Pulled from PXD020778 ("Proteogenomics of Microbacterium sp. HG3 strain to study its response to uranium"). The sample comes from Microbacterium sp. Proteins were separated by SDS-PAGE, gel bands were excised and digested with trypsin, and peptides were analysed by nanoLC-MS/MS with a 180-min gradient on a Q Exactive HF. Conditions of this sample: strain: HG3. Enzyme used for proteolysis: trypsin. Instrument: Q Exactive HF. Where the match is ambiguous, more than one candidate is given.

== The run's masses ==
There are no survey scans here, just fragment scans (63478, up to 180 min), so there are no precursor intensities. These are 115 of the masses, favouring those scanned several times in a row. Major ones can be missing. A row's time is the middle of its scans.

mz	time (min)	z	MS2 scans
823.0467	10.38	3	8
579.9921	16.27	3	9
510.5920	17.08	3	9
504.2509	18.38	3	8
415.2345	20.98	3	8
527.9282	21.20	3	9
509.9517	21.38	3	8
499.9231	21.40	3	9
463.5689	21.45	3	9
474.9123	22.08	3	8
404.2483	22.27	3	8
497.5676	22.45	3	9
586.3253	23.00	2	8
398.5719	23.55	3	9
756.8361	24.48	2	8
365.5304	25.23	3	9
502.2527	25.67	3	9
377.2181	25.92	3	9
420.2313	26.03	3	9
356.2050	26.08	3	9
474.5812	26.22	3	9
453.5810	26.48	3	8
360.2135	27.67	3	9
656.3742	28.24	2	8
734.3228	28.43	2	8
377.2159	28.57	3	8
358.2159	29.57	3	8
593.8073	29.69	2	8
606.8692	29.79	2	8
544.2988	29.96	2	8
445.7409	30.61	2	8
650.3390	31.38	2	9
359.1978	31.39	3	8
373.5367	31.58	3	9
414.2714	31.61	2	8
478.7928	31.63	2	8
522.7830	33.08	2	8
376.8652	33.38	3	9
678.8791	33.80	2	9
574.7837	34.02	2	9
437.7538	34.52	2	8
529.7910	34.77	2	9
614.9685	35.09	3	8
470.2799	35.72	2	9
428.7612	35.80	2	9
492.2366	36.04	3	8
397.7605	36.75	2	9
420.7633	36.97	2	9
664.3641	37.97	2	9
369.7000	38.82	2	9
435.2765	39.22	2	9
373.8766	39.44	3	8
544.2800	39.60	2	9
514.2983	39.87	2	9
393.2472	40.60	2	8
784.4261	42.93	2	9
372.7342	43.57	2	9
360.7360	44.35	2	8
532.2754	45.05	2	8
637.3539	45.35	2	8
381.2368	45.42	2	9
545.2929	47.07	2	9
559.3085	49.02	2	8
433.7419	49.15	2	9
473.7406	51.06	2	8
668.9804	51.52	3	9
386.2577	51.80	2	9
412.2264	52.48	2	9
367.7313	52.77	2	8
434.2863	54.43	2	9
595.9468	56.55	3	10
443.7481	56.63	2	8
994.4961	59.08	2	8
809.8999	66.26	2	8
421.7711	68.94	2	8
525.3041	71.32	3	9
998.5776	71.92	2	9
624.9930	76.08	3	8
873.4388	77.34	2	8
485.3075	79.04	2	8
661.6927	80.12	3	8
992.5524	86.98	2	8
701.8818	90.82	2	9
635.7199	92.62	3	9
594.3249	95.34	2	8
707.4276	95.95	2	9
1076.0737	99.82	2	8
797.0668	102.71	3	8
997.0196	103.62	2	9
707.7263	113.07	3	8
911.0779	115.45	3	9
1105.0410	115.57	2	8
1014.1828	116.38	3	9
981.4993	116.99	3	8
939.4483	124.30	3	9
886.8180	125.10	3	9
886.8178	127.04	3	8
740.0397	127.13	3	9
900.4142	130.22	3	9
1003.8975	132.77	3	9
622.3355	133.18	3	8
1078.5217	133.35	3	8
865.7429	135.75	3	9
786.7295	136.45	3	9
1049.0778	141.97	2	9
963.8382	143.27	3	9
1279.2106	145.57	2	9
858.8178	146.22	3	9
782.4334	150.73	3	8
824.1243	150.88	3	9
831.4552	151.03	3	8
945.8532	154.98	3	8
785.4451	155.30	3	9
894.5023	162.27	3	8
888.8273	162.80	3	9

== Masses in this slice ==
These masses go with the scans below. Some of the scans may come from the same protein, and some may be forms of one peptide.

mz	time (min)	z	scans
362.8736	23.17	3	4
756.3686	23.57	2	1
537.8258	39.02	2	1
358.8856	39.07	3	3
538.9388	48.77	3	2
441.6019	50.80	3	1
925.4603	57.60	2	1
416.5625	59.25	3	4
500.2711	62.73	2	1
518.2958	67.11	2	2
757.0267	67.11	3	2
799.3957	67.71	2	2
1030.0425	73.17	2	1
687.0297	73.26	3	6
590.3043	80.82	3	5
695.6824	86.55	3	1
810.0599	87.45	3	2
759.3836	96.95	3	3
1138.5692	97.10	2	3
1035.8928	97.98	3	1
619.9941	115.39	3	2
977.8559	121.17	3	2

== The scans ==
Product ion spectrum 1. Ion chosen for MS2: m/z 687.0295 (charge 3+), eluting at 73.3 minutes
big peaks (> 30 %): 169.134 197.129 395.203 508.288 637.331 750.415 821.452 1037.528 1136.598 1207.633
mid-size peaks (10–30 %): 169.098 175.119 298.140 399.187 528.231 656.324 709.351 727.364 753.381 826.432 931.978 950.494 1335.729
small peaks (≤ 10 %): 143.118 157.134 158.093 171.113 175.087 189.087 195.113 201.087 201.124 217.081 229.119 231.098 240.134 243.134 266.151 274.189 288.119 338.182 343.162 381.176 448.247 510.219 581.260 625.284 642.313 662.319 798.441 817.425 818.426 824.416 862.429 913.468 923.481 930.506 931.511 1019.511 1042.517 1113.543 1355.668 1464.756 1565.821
Rank 1: VPPAETEKAVSEALEIGYR
Posterior probability: 99%
Fragment assignments: a2 at 169.134, y9 at 1037.528, b2 at 197.129, y5 at 637.331, y11 at 1207.633, y7 at 821.452, y6 at 750.415, y10 at 1136.598, y4 at 508.288, y3 at 395.203, y8 at 950.494, PA internal at 169.098, PAE internal at 298.140, y17(2+) at 931.978, y12 at 1335.729, y1 at 175.119, PAETE internal at 528.231, PAETEK internal at 656.324, PAET internal at 399.187, PPAETE internal at 625.284, AV-CO internal at 143.118, b9 at 923.481, SEA internal at 288.119, SE internal at 217.081, y9-H2O at 1019.511, y14 at 1565.821, LE internal at 243.134, y2 at 338.182, AE internal at 201.087, PP internal at 195.113, AV internal at 171.113, ET internal at 231.098, PPA internal at 266.151, y1-NH3 at 158.093, SE-CO internal at 189.087

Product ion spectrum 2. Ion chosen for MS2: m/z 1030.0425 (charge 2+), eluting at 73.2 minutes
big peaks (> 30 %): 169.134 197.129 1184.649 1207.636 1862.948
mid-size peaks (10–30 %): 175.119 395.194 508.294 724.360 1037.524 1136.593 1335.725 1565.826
The same neutral mass as scan 1, in a different charge state and at about the same time. Shared peaks include that scan's b2, y1, y4, y9, y10, y11, y12 and y14.
Rank 1: VPPAETEKAVSEALEIGYR
Posterior probability: 90%
Fragment assignments: y17 at 1862.948, a2 at 169.134, y11 at 1207.636, b2 at 197.129, y9 at 1037.524, y12 at 1335.725, y14 at 1565.826, y10 at 1136.593, y4 at 508.294, y1 at 175.119, PPAE internal at 395.194, b7 at 724.360

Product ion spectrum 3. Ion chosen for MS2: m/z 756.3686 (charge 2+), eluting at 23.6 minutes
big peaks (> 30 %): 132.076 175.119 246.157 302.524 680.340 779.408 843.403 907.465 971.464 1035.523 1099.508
Rank 1: IGNQQQYM(+15.99)SSLAR
Posterior probability: 99%
Protein: Transcriptional regulator (MLI01_27080, A0A4Y4BD37, Microbacterium maritypicum)
Fragment assignments: y7 at 843.403, y7-CH4SO at 779.408, y1 at 175.119, y6 at 680.340, y8 at 971.464, y8-CH4SO at 907.465, y2 at 246.157, y9-CH4SO at 1035.523

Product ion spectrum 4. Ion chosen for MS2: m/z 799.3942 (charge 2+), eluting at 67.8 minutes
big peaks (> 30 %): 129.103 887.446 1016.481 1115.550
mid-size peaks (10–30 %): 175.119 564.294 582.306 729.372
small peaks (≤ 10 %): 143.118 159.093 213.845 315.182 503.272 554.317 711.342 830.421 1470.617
Rank 1: (-17.03)-QGWKVEGTPEWAAR
Posterior probability: 99%
Fragment assignments: y9 at 1016.481, y10 at 1115.550, y8 at 887.446, y1 at 175.119, b5 at 582.306, y6 at 729.372, b5-H2O at 564.294, imm(W) at 159.093, WK internal at 315.182, b6 at 711.342, y4 at 503.272, y7 at 830.421

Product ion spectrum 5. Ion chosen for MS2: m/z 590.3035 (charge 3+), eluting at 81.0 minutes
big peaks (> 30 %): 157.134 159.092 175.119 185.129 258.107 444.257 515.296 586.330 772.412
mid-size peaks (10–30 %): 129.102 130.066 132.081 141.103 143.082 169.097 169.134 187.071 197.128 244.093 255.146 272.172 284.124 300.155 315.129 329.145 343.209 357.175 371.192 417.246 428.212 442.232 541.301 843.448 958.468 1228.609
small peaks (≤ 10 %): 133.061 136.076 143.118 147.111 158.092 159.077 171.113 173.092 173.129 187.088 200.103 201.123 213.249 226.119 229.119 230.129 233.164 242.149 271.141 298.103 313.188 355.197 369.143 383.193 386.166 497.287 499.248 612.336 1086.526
Rank 1: ALDAAVAAQDAWAATAPR
Posterior probability: 99%
Fragment assignments: imm(W) at 159.092, y6 at 586.330, y5 at 515.296, a2 at 157.134, y1 at 175.119, y7 at 772.412, y4 at 444.257, b2 at 185.129, DAA internal at 258.107, y2-NH3 at 255.146, AP-CO internal at 141.103, b3 at 300.155, AP internal at 169.097, b5 at 442.232, y2 at 272.172, QD internal at 244.093, DA internal at 187.071, y9 at 958.468, y3 at 343.209, AA internal at 143.082, b4 at 371.192, y8 at 843.448, b6 at 541.301, y12 at 1228.609, DAAV internal at 357.175, AQD internal at 315.129, AAV internal at 242.149, AV-CO internal at 143.118, y10 at 1086.526, DA-CO internal at 159.077, b7 at 612.336, AAQD internal at 386.166, AV internal at 171.113, y5-H2O at 497.287, AAVA internal at 313.188, AAQ internal at 271.141, LD internal at 229.119, AQ internal at 200.103, AT internal at 173.092, LD-CO internal at 201.123, y1-NH3 at 158.092

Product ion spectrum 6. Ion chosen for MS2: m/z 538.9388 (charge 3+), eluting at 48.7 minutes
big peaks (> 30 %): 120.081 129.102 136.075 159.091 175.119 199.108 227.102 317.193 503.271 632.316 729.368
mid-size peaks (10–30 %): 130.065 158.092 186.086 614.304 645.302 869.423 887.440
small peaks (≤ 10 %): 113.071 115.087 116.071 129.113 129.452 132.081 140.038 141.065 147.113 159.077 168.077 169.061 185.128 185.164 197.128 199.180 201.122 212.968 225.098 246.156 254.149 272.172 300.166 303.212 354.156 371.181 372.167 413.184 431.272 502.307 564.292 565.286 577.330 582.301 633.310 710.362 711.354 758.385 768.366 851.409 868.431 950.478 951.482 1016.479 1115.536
Compared with scan 4, the neutral mass is about 17.02 Da heavier. The peaks in common include that scan's y1, y4, y6, y8, y9 and y10.
Rank 1: QGWKVEGTPEWAAR
Posterior probability: 99%
Fragment assignments: y4 at 503.271, y6 at 729.368, y1 at 175.119, imm(W) at 159.091, y5 at 632.316, TP internal at 199.108, PE internal at 227.102, y3 at 317.193, y5-H2O at 614.304, b8-NH3 at 869.423, a2 at 158.092, b2 at 186.086, y8 at 887.440, GT internal at 159.077, b2-H2O at 168.077, b8-H2O at 868.431, y2 at 246.156, b5(2+) at 300.166, GT-H2O internal at 141.065, b5-NH3 at 582.301, b3 at 372.167, b7-NH3 at 768.366, b2-NH3 at 169.061, y9 at 1016.479, b6-H2O at 710.362, PEW internal at 413.184, b3-H2O at 354.156, imm(R) at 129.113, y10 at 1115.536

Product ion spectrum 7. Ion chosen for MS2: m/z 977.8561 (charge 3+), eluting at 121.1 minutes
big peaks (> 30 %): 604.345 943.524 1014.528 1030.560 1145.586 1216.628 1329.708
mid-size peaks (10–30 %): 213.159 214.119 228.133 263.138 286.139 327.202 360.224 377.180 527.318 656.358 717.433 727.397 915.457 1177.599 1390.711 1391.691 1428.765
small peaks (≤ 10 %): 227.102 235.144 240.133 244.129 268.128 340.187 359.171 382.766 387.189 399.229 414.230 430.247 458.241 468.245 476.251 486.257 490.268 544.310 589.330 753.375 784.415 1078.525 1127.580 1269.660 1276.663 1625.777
Rank 1: VADKIEAGMVYVNLVLADSPELPFGGVK
Posterior probability: 99%
Protein: Succinate-semialdehyde dehydrogenase (MLI01_04300, A0A4Y4B152, Microbacterium maritypicum)
Fragment assignments: y6 at 604.345, y9 at 943.524, y11 at 1145.586, y12 at 1216.628, y13 at 1329.708, b10 at 1014.528, y10 at 1030.560, y7 at 717.433, b11 at 1177.599, b9 at 915.457, b3 at 286.139, y4 at 360.224, VNL internal at 327.202, YVN internal at 377.180, y14 at 1428.765, VY internal at 263.138, b7 at 727.397, b13 at 1390.711, NL internal at 228.133, b5 at 527.318, VN internal at 214.119, b6 at 656.358, LV internal at 213.159, VY-CO internal at 235.144, b9(2+) at 458.241, PE internal at 227.102, VYVN internal at 476.251, DK internal at 244.129, PFGG internal at 359.171, b12 at 1276.663, y11-H2O at 1127.580, LADS internal at 387.189, b3-H2O at 268.128, y5-NH3 at 490.268, b4 at 414.230, PEL internal at 340.187, b8 at 784.415, DKIE internal at 486.257

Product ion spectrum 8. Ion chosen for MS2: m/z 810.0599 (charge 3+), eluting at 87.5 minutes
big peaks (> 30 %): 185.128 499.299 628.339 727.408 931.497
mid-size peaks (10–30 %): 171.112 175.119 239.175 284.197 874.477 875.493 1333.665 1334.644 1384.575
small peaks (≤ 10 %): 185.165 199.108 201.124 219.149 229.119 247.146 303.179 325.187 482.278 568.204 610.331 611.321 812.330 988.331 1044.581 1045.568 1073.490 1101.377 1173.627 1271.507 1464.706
Rank 1: IAVLDEADHMC(+57.02)ELGFVEPVQR
Posterior probability: 99%
Protein: DEAD/DEAH box helicase (F6W70_11925, A0AAD3X2T5, Microbacterium maritypicum)
Fragment assignments: b2 at 185.128, y4 at 499.299, y8 at 931.497, y5 at 628.339, y6 at 727.408, y1 at 175.119, b3 at 284.197, y7 at 874.477, y11 at 1333.665, AV internal at 171.112, b12 at 1384.575, y9 at 1044.581, FV-CO internal at 219.149, y12 at 1464.706, LD internal at 229.119, y10 at 1173.627, y5-H2O at 610.331, PVQ internal at 325.187, FV internal at 247.146, y2 at 303.179, y5-NH3 at 611.321, LD-CO internal at 201.124

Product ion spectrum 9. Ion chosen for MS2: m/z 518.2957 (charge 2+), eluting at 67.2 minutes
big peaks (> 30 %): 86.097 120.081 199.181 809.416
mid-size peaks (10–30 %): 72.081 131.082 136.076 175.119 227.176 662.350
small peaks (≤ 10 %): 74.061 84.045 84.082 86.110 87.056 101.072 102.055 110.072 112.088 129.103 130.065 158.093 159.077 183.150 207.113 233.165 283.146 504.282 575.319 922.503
Rank 1: LLFSATLDR
Posterior probability: 99%
Protein: DEAD/DEAH box helicase (F6W70_11925, A0AAD3X2T5, Microbacterium maritypicum)
Fragment assignments: imm(L/I) at 86.097, a2 at 199.181, imm(F) at 120.081, y7 at 809.416, y1 at 175.119, y6 at 662.350, b2 at 227.176, SA-CO internal at 131.082, y5 at 575.319, SA internal at 159.077, y4 at 504.282, imm(T) at 74.061, y8 at 922.503, imm(R-NH3) at 112.088, y1-NH3 at 158.093

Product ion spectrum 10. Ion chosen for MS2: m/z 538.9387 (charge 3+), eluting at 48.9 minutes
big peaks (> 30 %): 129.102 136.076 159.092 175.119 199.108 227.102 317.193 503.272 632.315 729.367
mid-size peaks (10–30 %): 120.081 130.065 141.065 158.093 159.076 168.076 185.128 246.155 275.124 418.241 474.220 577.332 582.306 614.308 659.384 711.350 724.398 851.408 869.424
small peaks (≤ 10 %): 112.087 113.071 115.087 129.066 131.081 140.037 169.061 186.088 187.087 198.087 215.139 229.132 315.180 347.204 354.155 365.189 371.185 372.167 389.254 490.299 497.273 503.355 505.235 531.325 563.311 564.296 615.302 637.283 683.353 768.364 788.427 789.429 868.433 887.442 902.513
Same precursor as scan 6 and at about the same time. Shared peaks include that scan's b3, y1, y2, y3, y4, y5, y6 and y8.
Rank 1: QGWKVEGTPEWAAR
Posterior probability: 99%
Fragment assignments: y4 at 503.272, y6 at 729.367, y1 at 175.119, imm(W) at 159.092, y5 at 632.315, PE internal at 227.102, TP internal at 199.108, y3 at 317.193, a2 at 158.093, y2 at 246.155, b2-H2O at 168.076, b5-NH3 at 582.306, GT internal at 159.076, y5-H2O at 614.308, b8-NH3 at 869.424, b6-NH3 at 711.350, GT-H2O internal at 141.065, y8 at 887.442, b7-NH3 at 768.364, y6(2+) at 365.189, GT-CO internal at 131.081, b2-NH3 at 169.061, imm(R-NH3) at 112.087, b8-H2O at 868.433, y2-NH3 at 229.132, b2 at 186.088, WK internal at 315.180, b3 at 372.167, b3-H2O at 354.155

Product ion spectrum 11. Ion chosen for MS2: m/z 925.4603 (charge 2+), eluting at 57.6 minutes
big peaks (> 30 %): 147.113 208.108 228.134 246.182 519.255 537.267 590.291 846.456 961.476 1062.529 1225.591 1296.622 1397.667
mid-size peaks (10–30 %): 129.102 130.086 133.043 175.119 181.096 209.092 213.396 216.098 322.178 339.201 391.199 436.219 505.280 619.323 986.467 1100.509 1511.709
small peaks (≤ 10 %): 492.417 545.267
Rank 1: QPLNTAYTDGGLNC(+57.02)VVK
Posterior probability: 99%
Protein: Transcriptional regulator (MLI01_27080, A0A4Y4BD37, Microbacterium maritypicum)
Fragment assignments: y10 at 1062.529, y11 at 1225.591, y12 at 1296.622, y8 at 846.456, b5-NH3 at 537.267, y1 at 147.113, y2 at 246.182, b2-H2O at 208.108, y13 at 1397.667, LN internal at 228.134, y9 at 961.476, y1-H2O at 129.102, y14 at 1511.709, b4-NH3 at 436.219, y1-NH3 at 130.086, b11-H2O at 1100.509, b3 at 339.201, y5 at 619.323, b3-NH3 at 322.178, NT internal at 216.098, b9-H2O at 986.467, b2-NH3 at 209.092, imm(C(cam)) at 133.043, y4 at 505.280

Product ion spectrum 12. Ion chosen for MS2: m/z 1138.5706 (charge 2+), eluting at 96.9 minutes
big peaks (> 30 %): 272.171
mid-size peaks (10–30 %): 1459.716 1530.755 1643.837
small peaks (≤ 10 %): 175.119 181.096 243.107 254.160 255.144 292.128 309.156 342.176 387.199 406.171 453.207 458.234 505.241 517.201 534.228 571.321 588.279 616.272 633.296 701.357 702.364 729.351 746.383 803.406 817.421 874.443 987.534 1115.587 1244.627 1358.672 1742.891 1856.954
Rank 1: GAYQNVLATNEQIATMIADPR
Posterior probability: 99%
Protein: Succinate-semialdehyde dehydrogenase (MLI01_04300, A0A4Y4B152, Microbacterium maritypicum)
Fragment assignments: y2 at 272.171, y15 at 1643.837, y14 at 1530.755, y13 at 1459.716, y1 at 175.119, b3 at 292.128, b6-NH3 at 616.272, b6 at 633.296, y12 at 1358.672, y8 at 874.443, b5-NH3 at 517.201, y7 at 803.406, QNV internal at 342.176, y10 at 1115.587, y11 at 1244.627, y9 at 987.534, y6 at 702.364, y16 at 1742.891, y4 at 458.234, QN internal at 243.107, YQN internal at 406.171, y5 at 571.321, y17 at 1856.954, y2-NH3 at 255.144, b7-NH3 at 729.351, YQNV internal at 505.241, b7 at 746.383, b8 at 817.421, y3 at 387.199, y2-H2O at 254.160, b5 at 534.228

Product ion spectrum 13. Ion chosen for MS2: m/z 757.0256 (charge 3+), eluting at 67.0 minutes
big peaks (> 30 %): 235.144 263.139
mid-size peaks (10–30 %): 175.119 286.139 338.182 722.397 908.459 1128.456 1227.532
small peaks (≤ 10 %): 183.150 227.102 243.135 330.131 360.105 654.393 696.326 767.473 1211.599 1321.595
Rank 1: VYVDDEPISLDDADVREYR
Posterior probability: 90%
Fragment assignments: a2 at 235.144, b2 at 263.139, y1 at 175.119, y2 at 338.182, y5 at 722.397, ADV internal at 286.139, y7 at 908.459, VDD internal at 330.131, DDE internal at 360.105, y11-NH3 at 1321.595, EP internal at 227.102

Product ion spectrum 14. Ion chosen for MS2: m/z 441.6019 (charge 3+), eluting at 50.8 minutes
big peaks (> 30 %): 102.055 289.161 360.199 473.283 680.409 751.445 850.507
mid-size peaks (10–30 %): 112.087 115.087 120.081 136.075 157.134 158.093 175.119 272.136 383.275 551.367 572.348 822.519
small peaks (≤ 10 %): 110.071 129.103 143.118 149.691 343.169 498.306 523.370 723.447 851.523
Rank 1: RLLPAEAVLAGGR
Posterior probability: 99%
Protein: DUF2183 domain-containing protein (F6W70_09725, A0AAD4A0I6, Microbacterium maritypicum)
Fragment assignments: y4 at 360.199, y5 at 473.283, b7 at 751.445, b6 at 680.409, y3 at 289.161, imm(E) at 102.055, b8 at 850.507, y1-NH3 at 158.093, y1 at 175.119, b5 at 551.367, b3 at 383.275, a8 at 822.519, imm(R-NH3) at 112.087, y3-NH3 at 272.136, y6 at 572.348, a7 at 723.447, y4-NH3 at 343.169, a5 at 523.370

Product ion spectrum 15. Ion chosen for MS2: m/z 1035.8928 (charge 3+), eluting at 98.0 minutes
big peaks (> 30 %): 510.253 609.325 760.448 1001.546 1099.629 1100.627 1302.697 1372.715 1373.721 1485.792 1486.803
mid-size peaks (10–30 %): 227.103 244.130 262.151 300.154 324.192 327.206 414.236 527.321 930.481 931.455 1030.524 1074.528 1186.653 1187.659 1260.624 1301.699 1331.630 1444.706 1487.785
Rank 1: VADKIEAGM(+15.99)VYVNLVLADSPELPFGGVKR selected as M+2
Posterior probability: 85%
Protein: Succinate-semialdehyde dehydrogenase (MLI01_04300, A0A4Y4B152, Microbacterium maritypicum)
Fragment assignments: y7 at 760.448, y10+i at 1100.627, y10 at 1099.629, y14+i at 1486.803, y12+i at 1302.697, y13+i at 1373.721, y13 at 1372.715, y14 at 1485.792, y12 at 1301.699, y11+i at 1187.659, b4 at 414.236, y11 at 1186.653, b10 at 1030.524, b9 at 931.455, LAD internal at 300.154, b5 at 527.321, VNL internal at 327.206

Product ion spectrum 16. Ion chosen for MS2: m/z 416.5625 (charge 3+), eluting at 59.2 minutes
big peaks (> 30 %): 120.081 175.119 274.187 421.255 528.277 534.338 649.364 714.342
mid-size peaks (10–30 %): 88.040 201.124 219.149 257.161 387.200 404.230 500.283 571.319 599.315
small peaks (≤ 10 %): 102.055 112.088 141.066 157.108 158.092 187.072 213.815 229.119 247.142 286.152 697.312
Rank 1: REELADIFVR
Posterior probability: 99%
Protein: Succinate-semialdehyde dehydrogenase (MLI01_04300, A0A4Y4B152, Microbacterium maritypicum)
Fragment assignments: y3 at 421.255, b6 at 714.342, b4 at 528.277, y1 at 175.119, imm(F) at 120.081, y2 at 274.187, y4 at 534.338, y5 at 649.364, DI-CO internal at 201.124, imm(D) at 88.040, b5 at 599.315, FV-CO internal at 219.149, a4 at 500.283, a3 at 387.200, y2-NH3 at 257.161, a5 at 571.319, y3-NH3 at 404.230, b2 at 286.152, y1-NH3 at 158.092, AD internal at 187.072, DI internal at 229.119, FV internal at 247.142, imm(R-NH3) at 112.088, b6-NH3 at 697.312, imm(E) at 102.055, y1-H2O at 157.108

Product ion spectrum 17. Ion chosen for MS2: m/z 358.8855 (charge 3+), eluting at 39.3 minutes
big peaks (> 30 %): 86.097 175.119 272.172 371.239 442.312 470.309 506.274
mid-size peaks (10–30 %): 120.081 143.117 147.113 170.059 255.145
Rank 1: RITVVSFPR
Posterior probability: 99%
Protein: Transcriptional regulator (MLI01_27080, A0A4Y4BD37, Microbacterium maritypicum)
Fragment assignments: imm(L/I) at 86.097, y4 at 506.274, b4 at 470.309, y2 at 272.172, y1 at 175.119, a4 at 442.312, b3 at 371.239, y2-NH3 at 255.145, imm(F) at 120.081

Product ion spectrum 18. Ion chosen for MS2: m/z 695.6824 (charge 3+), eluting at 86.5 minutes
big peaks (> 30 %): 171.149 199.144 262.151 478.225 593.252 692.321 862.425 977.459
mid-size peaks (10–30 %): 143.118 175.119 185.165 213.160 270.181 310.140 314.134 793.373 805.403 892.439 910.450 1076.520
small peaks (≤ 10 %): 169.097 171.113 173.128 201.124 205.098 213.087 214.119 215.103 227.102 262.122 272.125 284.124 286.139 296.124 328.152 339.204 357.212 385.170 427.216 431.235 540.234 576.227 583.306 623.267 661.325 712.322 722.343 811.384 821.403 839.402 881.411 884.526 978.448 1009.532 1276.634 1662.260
Rank 1: VVAPDTPETVVDGLVDTDSR
Posterior probability: 99%
Fragment assignments: y2 at 262.151, y6 at 692.321, y5 at 593.252, b2 at 199.144, a2 at 171.149, y8 at 862.425, y9 at 977.459, y4 at 478.225, y10 at 1076.520, y1 at 175.119, b9-H2O at 892.439, LV-CO internal at 185.165, PDT internal at 314.134, y7 at 805.403, b9 at 910.450, LV internal at 213.160, b3 at 270.181, VA-CO internal at 143.118, TPE-H2O internal at 310.140, VD internal at 215.103, b6 at 583.306, APDT internal at 385.170, DGL internal at 286.139, TV-CO internal at 173.128, VDG internal at 272.125, TV internal at 201.124, PDT-H2O internal at 296.124, VA internal at 171.113, PETV internal at 427.216, y12 at 1276.634, AP internal at 169.097, PD internal at 213.087, PE internal at 227.102, APD internal at 284.124, y5-NH3 at 576.227, TPE internal at 328.152

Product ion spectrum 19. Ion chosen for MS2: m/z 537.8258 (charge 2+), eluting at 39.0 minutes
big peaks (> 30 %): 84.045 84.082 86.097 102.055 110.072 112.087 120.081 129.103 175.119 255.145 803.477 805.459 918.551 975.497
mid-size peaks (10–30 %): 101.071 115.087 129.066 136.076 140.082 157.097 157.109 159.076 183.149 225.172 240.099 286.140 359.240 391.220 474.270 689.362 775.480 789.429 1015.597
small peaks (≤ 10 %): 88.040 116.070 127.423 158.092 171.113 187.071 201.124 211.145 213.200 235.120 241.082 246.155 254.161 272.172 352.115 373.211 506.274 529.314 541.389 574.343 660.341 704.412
Same neutral mass as scan 17, in a different charge state and at about the same time. Recurring here: that scan's y1, y2 and y4.
Rank 1: RITVVSFPR
Posterior probability: 99%
Protein: Transcriptional regulator (MLI01_27080, A0A4Y4BD37, Microbacterium maritypicum)
Fragment assignments: imm(L/I) at 86.097, y1 at 175.119, y2-NH3 at 255.145, imm(F) at 120.081, imm(R-NH3) at 112.087, b7 at 803.477, y8 at 918.551, y7 at 805.459, a7 at 775.480, y1-H2O at 157.109, y1-NH3 at 158.092, y2 at 272.172, y2-H2O at 254.161, y4 at 506.274, y6 at 704.412, parent-NH3(2+) at 529.314

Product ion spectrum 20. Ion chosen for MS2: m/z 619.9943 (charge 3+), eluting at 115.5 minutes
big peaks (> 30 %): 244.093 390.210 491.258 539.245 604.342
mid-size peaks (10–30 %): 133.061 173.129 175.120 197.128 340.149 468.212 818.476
Rank 1: QIDQAVEQGATLLTGGTR
Posterior probability: 90%
Protein: Succinate-semialdehyde dehydrogenase (MLI01_04300, A0A4Y4B152, Microbacterium maritypicum)
Fragment assignments: y5 at 491.258, y6 at 604.342, b5-NH3 at 539.245, y4 at 390.210, DQ internal at 244.093, y8 at 818.476, b4-NH3 at 468.212, y1 at 175.120, b3-NH3 at 340.149

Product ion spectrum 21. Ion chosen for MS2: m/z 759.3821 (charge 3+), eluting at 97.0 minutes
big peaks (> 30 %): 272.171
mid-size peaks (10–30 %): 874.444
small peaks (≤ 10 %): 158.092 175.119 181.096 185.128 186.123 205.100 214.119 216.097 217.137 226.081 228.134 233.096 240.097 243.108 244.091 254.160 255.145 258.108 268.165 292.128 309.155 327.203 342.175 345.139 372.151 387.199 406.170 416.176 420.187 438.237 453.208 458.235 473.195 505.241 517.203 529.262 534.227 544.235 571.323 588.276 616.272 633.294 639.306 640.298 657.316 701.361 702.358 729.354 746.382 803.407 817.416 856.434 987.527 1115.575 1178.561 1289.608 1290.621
The same neutral mass as scan 12, in a different charge state and at about the same time. Recurring here: scan 12's y3, y4, y5, y6, y7, y8, y9 and y10.
Rank 1: GAYQNVLATNEQIATMIADPR
Posterior probability: 99%
Protein: Succinate-semialdehyde dehydrogenase (MLI01_04300, A0A4Y4B152, Microbacterium maritypicum)
Fragment assignments: y2 at 272.171, y8 at 874.444, y1 at 175.119, b3 at 292.128, y7 at 803.407, y6 at 702.358, y5 at 571.323, b6-NH3 at 616.272, b6 at 633.294, y9 at 987.527, y2-NH3 at 255.145, y4 at 458.235, b7-NH3 at 729.354, NE internal at 244.091, TN internal at 216.097, NEQ internal at 372.151, ATNE internal at 416.176, QN internal at 243.108, QNV internal at 342.175, TNE internal at 345.139, TNEQ internal at 473.195, b7 at 746.382, NV internal at 214.119, b12+i at 1290.621, YQN internal at 406.170, b5-NH3 at 517.203, b8 at 817.416, LA internal at 185.128, y10 at 1115.575, TM internal at 233.096, y2-H2O at 254.160, EQ-H2O internal at 240.097, NE-H2O internal at 226.081, NV-CO internal at 186.123, EQ internal at 258.108, y3 at 387.199, TM-CO internal at 205.100, b12 at 1289.608, y8-H2O at 856.434, b4 at 420.187, YQNV internal at 505.241, y1-NH3 at 158.092, NVL internal at 327.203, b5 at 534.227

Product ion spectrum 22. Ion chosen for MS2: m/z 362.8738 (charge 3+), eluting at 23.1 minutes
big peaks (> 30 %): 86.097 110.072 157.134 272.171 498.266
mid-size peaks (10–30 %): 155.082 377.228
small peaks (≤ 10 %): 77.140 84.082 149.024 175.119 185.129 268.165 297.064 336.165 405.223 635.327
Rank 1: ALPGLHPEPR
Posterior probability: 99%
Fragment assignments: imm(L/I) at 86.097, a2 at 157.134, imm(H) at 110.072, y2 at 272.171, y4 at 498.266, PG internal at 155.082, y1 at 175.119, PGLH internal at 405.223, y5 at 635.327, b2 at 185.129, LPG internal at 268.165

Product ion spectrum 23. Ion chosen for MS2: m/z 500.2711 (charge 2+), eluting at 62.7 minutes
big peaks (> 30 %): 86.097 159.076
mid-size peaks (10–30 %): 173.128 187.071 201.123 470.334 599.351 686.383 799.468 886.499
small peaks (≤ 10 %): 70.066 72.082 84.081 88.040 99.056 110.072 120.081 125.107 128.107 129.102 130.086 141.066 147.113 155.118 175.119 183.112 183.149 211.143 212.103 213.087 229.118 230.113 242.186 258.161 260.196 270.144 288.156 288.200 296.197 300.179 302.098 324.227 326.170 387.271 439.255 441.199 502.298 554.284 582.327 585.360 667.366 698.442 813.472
Rank 1: DADIDPLLK
Posterior probability: 99%
Fragment assignments: imm(L/I) at 86.097, a2 at 159.076, DI-CO internal at 201.123, y4 at 470.334, b2 at 187.071, y7 at 813.472, b3 at 302.098, imm(P) at 70.066, y2 at 260.196, PL internal at 211.143, a1 at 88.040, y5 at 585.360, y1 at 147.113, y6 at 698.442, y1-H2O at 129.102, IDP internal at 326.170, PLL internal at 324.227, PL-CO internal at 183.149, imm(K-NH3) at 84.081, y1-NH3 at 130.086, DI internal at 229.118, DIDP internal at 441.199, IDPL internal at 439.255, DP internal at 213.087, y2-H2O at 242.186

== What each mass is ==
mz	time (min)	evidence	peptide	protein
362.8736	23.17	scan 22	ALPGLHPEPR	-
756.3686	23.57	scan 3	IGNQQQYM(+15.99)SSLAR	Transcriptional regulator (A0A4Y4BD37)
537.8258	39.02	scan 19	RITVVSFPR	Transcriptional regulator (A0A4Y4BD37)
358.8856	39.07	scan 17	RITVVSFPR	Transcriptional regulator (A0A4Y4BD37)
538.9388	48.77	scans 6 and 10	QGWKVEGTPEWAAR	-
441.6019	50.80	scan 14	RLLPAEAVLAGGR	DUF2183 domain-containing protein (A0AAD4A0I6)
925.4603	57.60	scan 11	QPLNTAYTDGGLNC(+57.02)VVK	Transcriptional regulator (A0A4Y4BD37)
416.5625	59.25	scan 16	REELADIFVR	Succinate-semialdehyde dehydrogenase (A0A4Y4B152)
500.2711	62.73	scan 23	DADIDPLLK	-
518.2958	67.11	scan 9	LLFSATLDR	DEAD/DEAH box helicase (A0AAD3X2T5)
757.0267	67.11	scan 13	VYVDDEPISLDDADVREYR	-
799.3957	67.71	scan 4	(-17.03)-QGWKVEGTPEWAAR	-
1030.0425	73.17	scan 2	VPPAETEKAVSEALEIGYR	-
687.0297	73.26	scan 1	VPPAETEKAVSEALEIGYR	-
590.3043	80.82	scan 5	ALDAAVAAQDAWAATAPR	-
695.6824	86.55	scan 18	VVAPDTPETVVDGLVDTDSR	-
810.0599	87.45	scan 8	IAVLDEADHMC(+57.02)ELGFVEPVQR	DEAD/DEAH box helicase (A0AAD3X2T5)
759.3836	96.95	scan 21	GAYQNVLATNEQIATMIADPR	Succinate-semialdehyde dehydrogenase (A0A4Y4B152)
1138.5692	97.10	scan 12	GAYQNVLATNEQIATMIADPR	Succinate-semialdehyde dehydrogenase (A0A4Y4B152)
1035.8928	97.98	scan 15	VADKIEAGM(+15.99)VYVNLVLADSPELPFGGVKR selected as M+2	Succinate-semialdehyde dehydrogenase (A0A4Y4B152)
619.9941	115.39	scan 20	QIDQAVEQGATLLTGGTR	Succinate-semialdehyde dehydrogenase (A0A4Y4B152)
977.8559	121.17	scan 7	VADKIEAGMVYVNLVLADSPELPFGGVK	Succinate-semialdehyde dehydrogenase (A0A4Y4B152)

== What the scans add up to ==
- Scans 3, 11, 17 and 19: 3 peptides of Transcriptional regulator (MLI01_27080, A0A4Y4BD37, Microbacterium maritypicum). These scans cover residues 126-134, 157-173 and 252-264 of its 417 residues.
- Scans 7, 12, 15, 16, 20 and 21: 5 peptides of Succinate-semialdehyde dehydrogenase (MLI01_04300, A0A4Y4B152, Microbacterium maritypicum). These scans cover residues 64-73, 181-201, 319-336 and 402-430 of its 454 residues.
- Scans 8 and 9: 2 peptides of DEAD/DEAH box helicase (F6W70_11925, A0AAD3X2T5, Microbacterium maritypicum). These scans cover residues 517-537 and 549-557 of its 758 residues.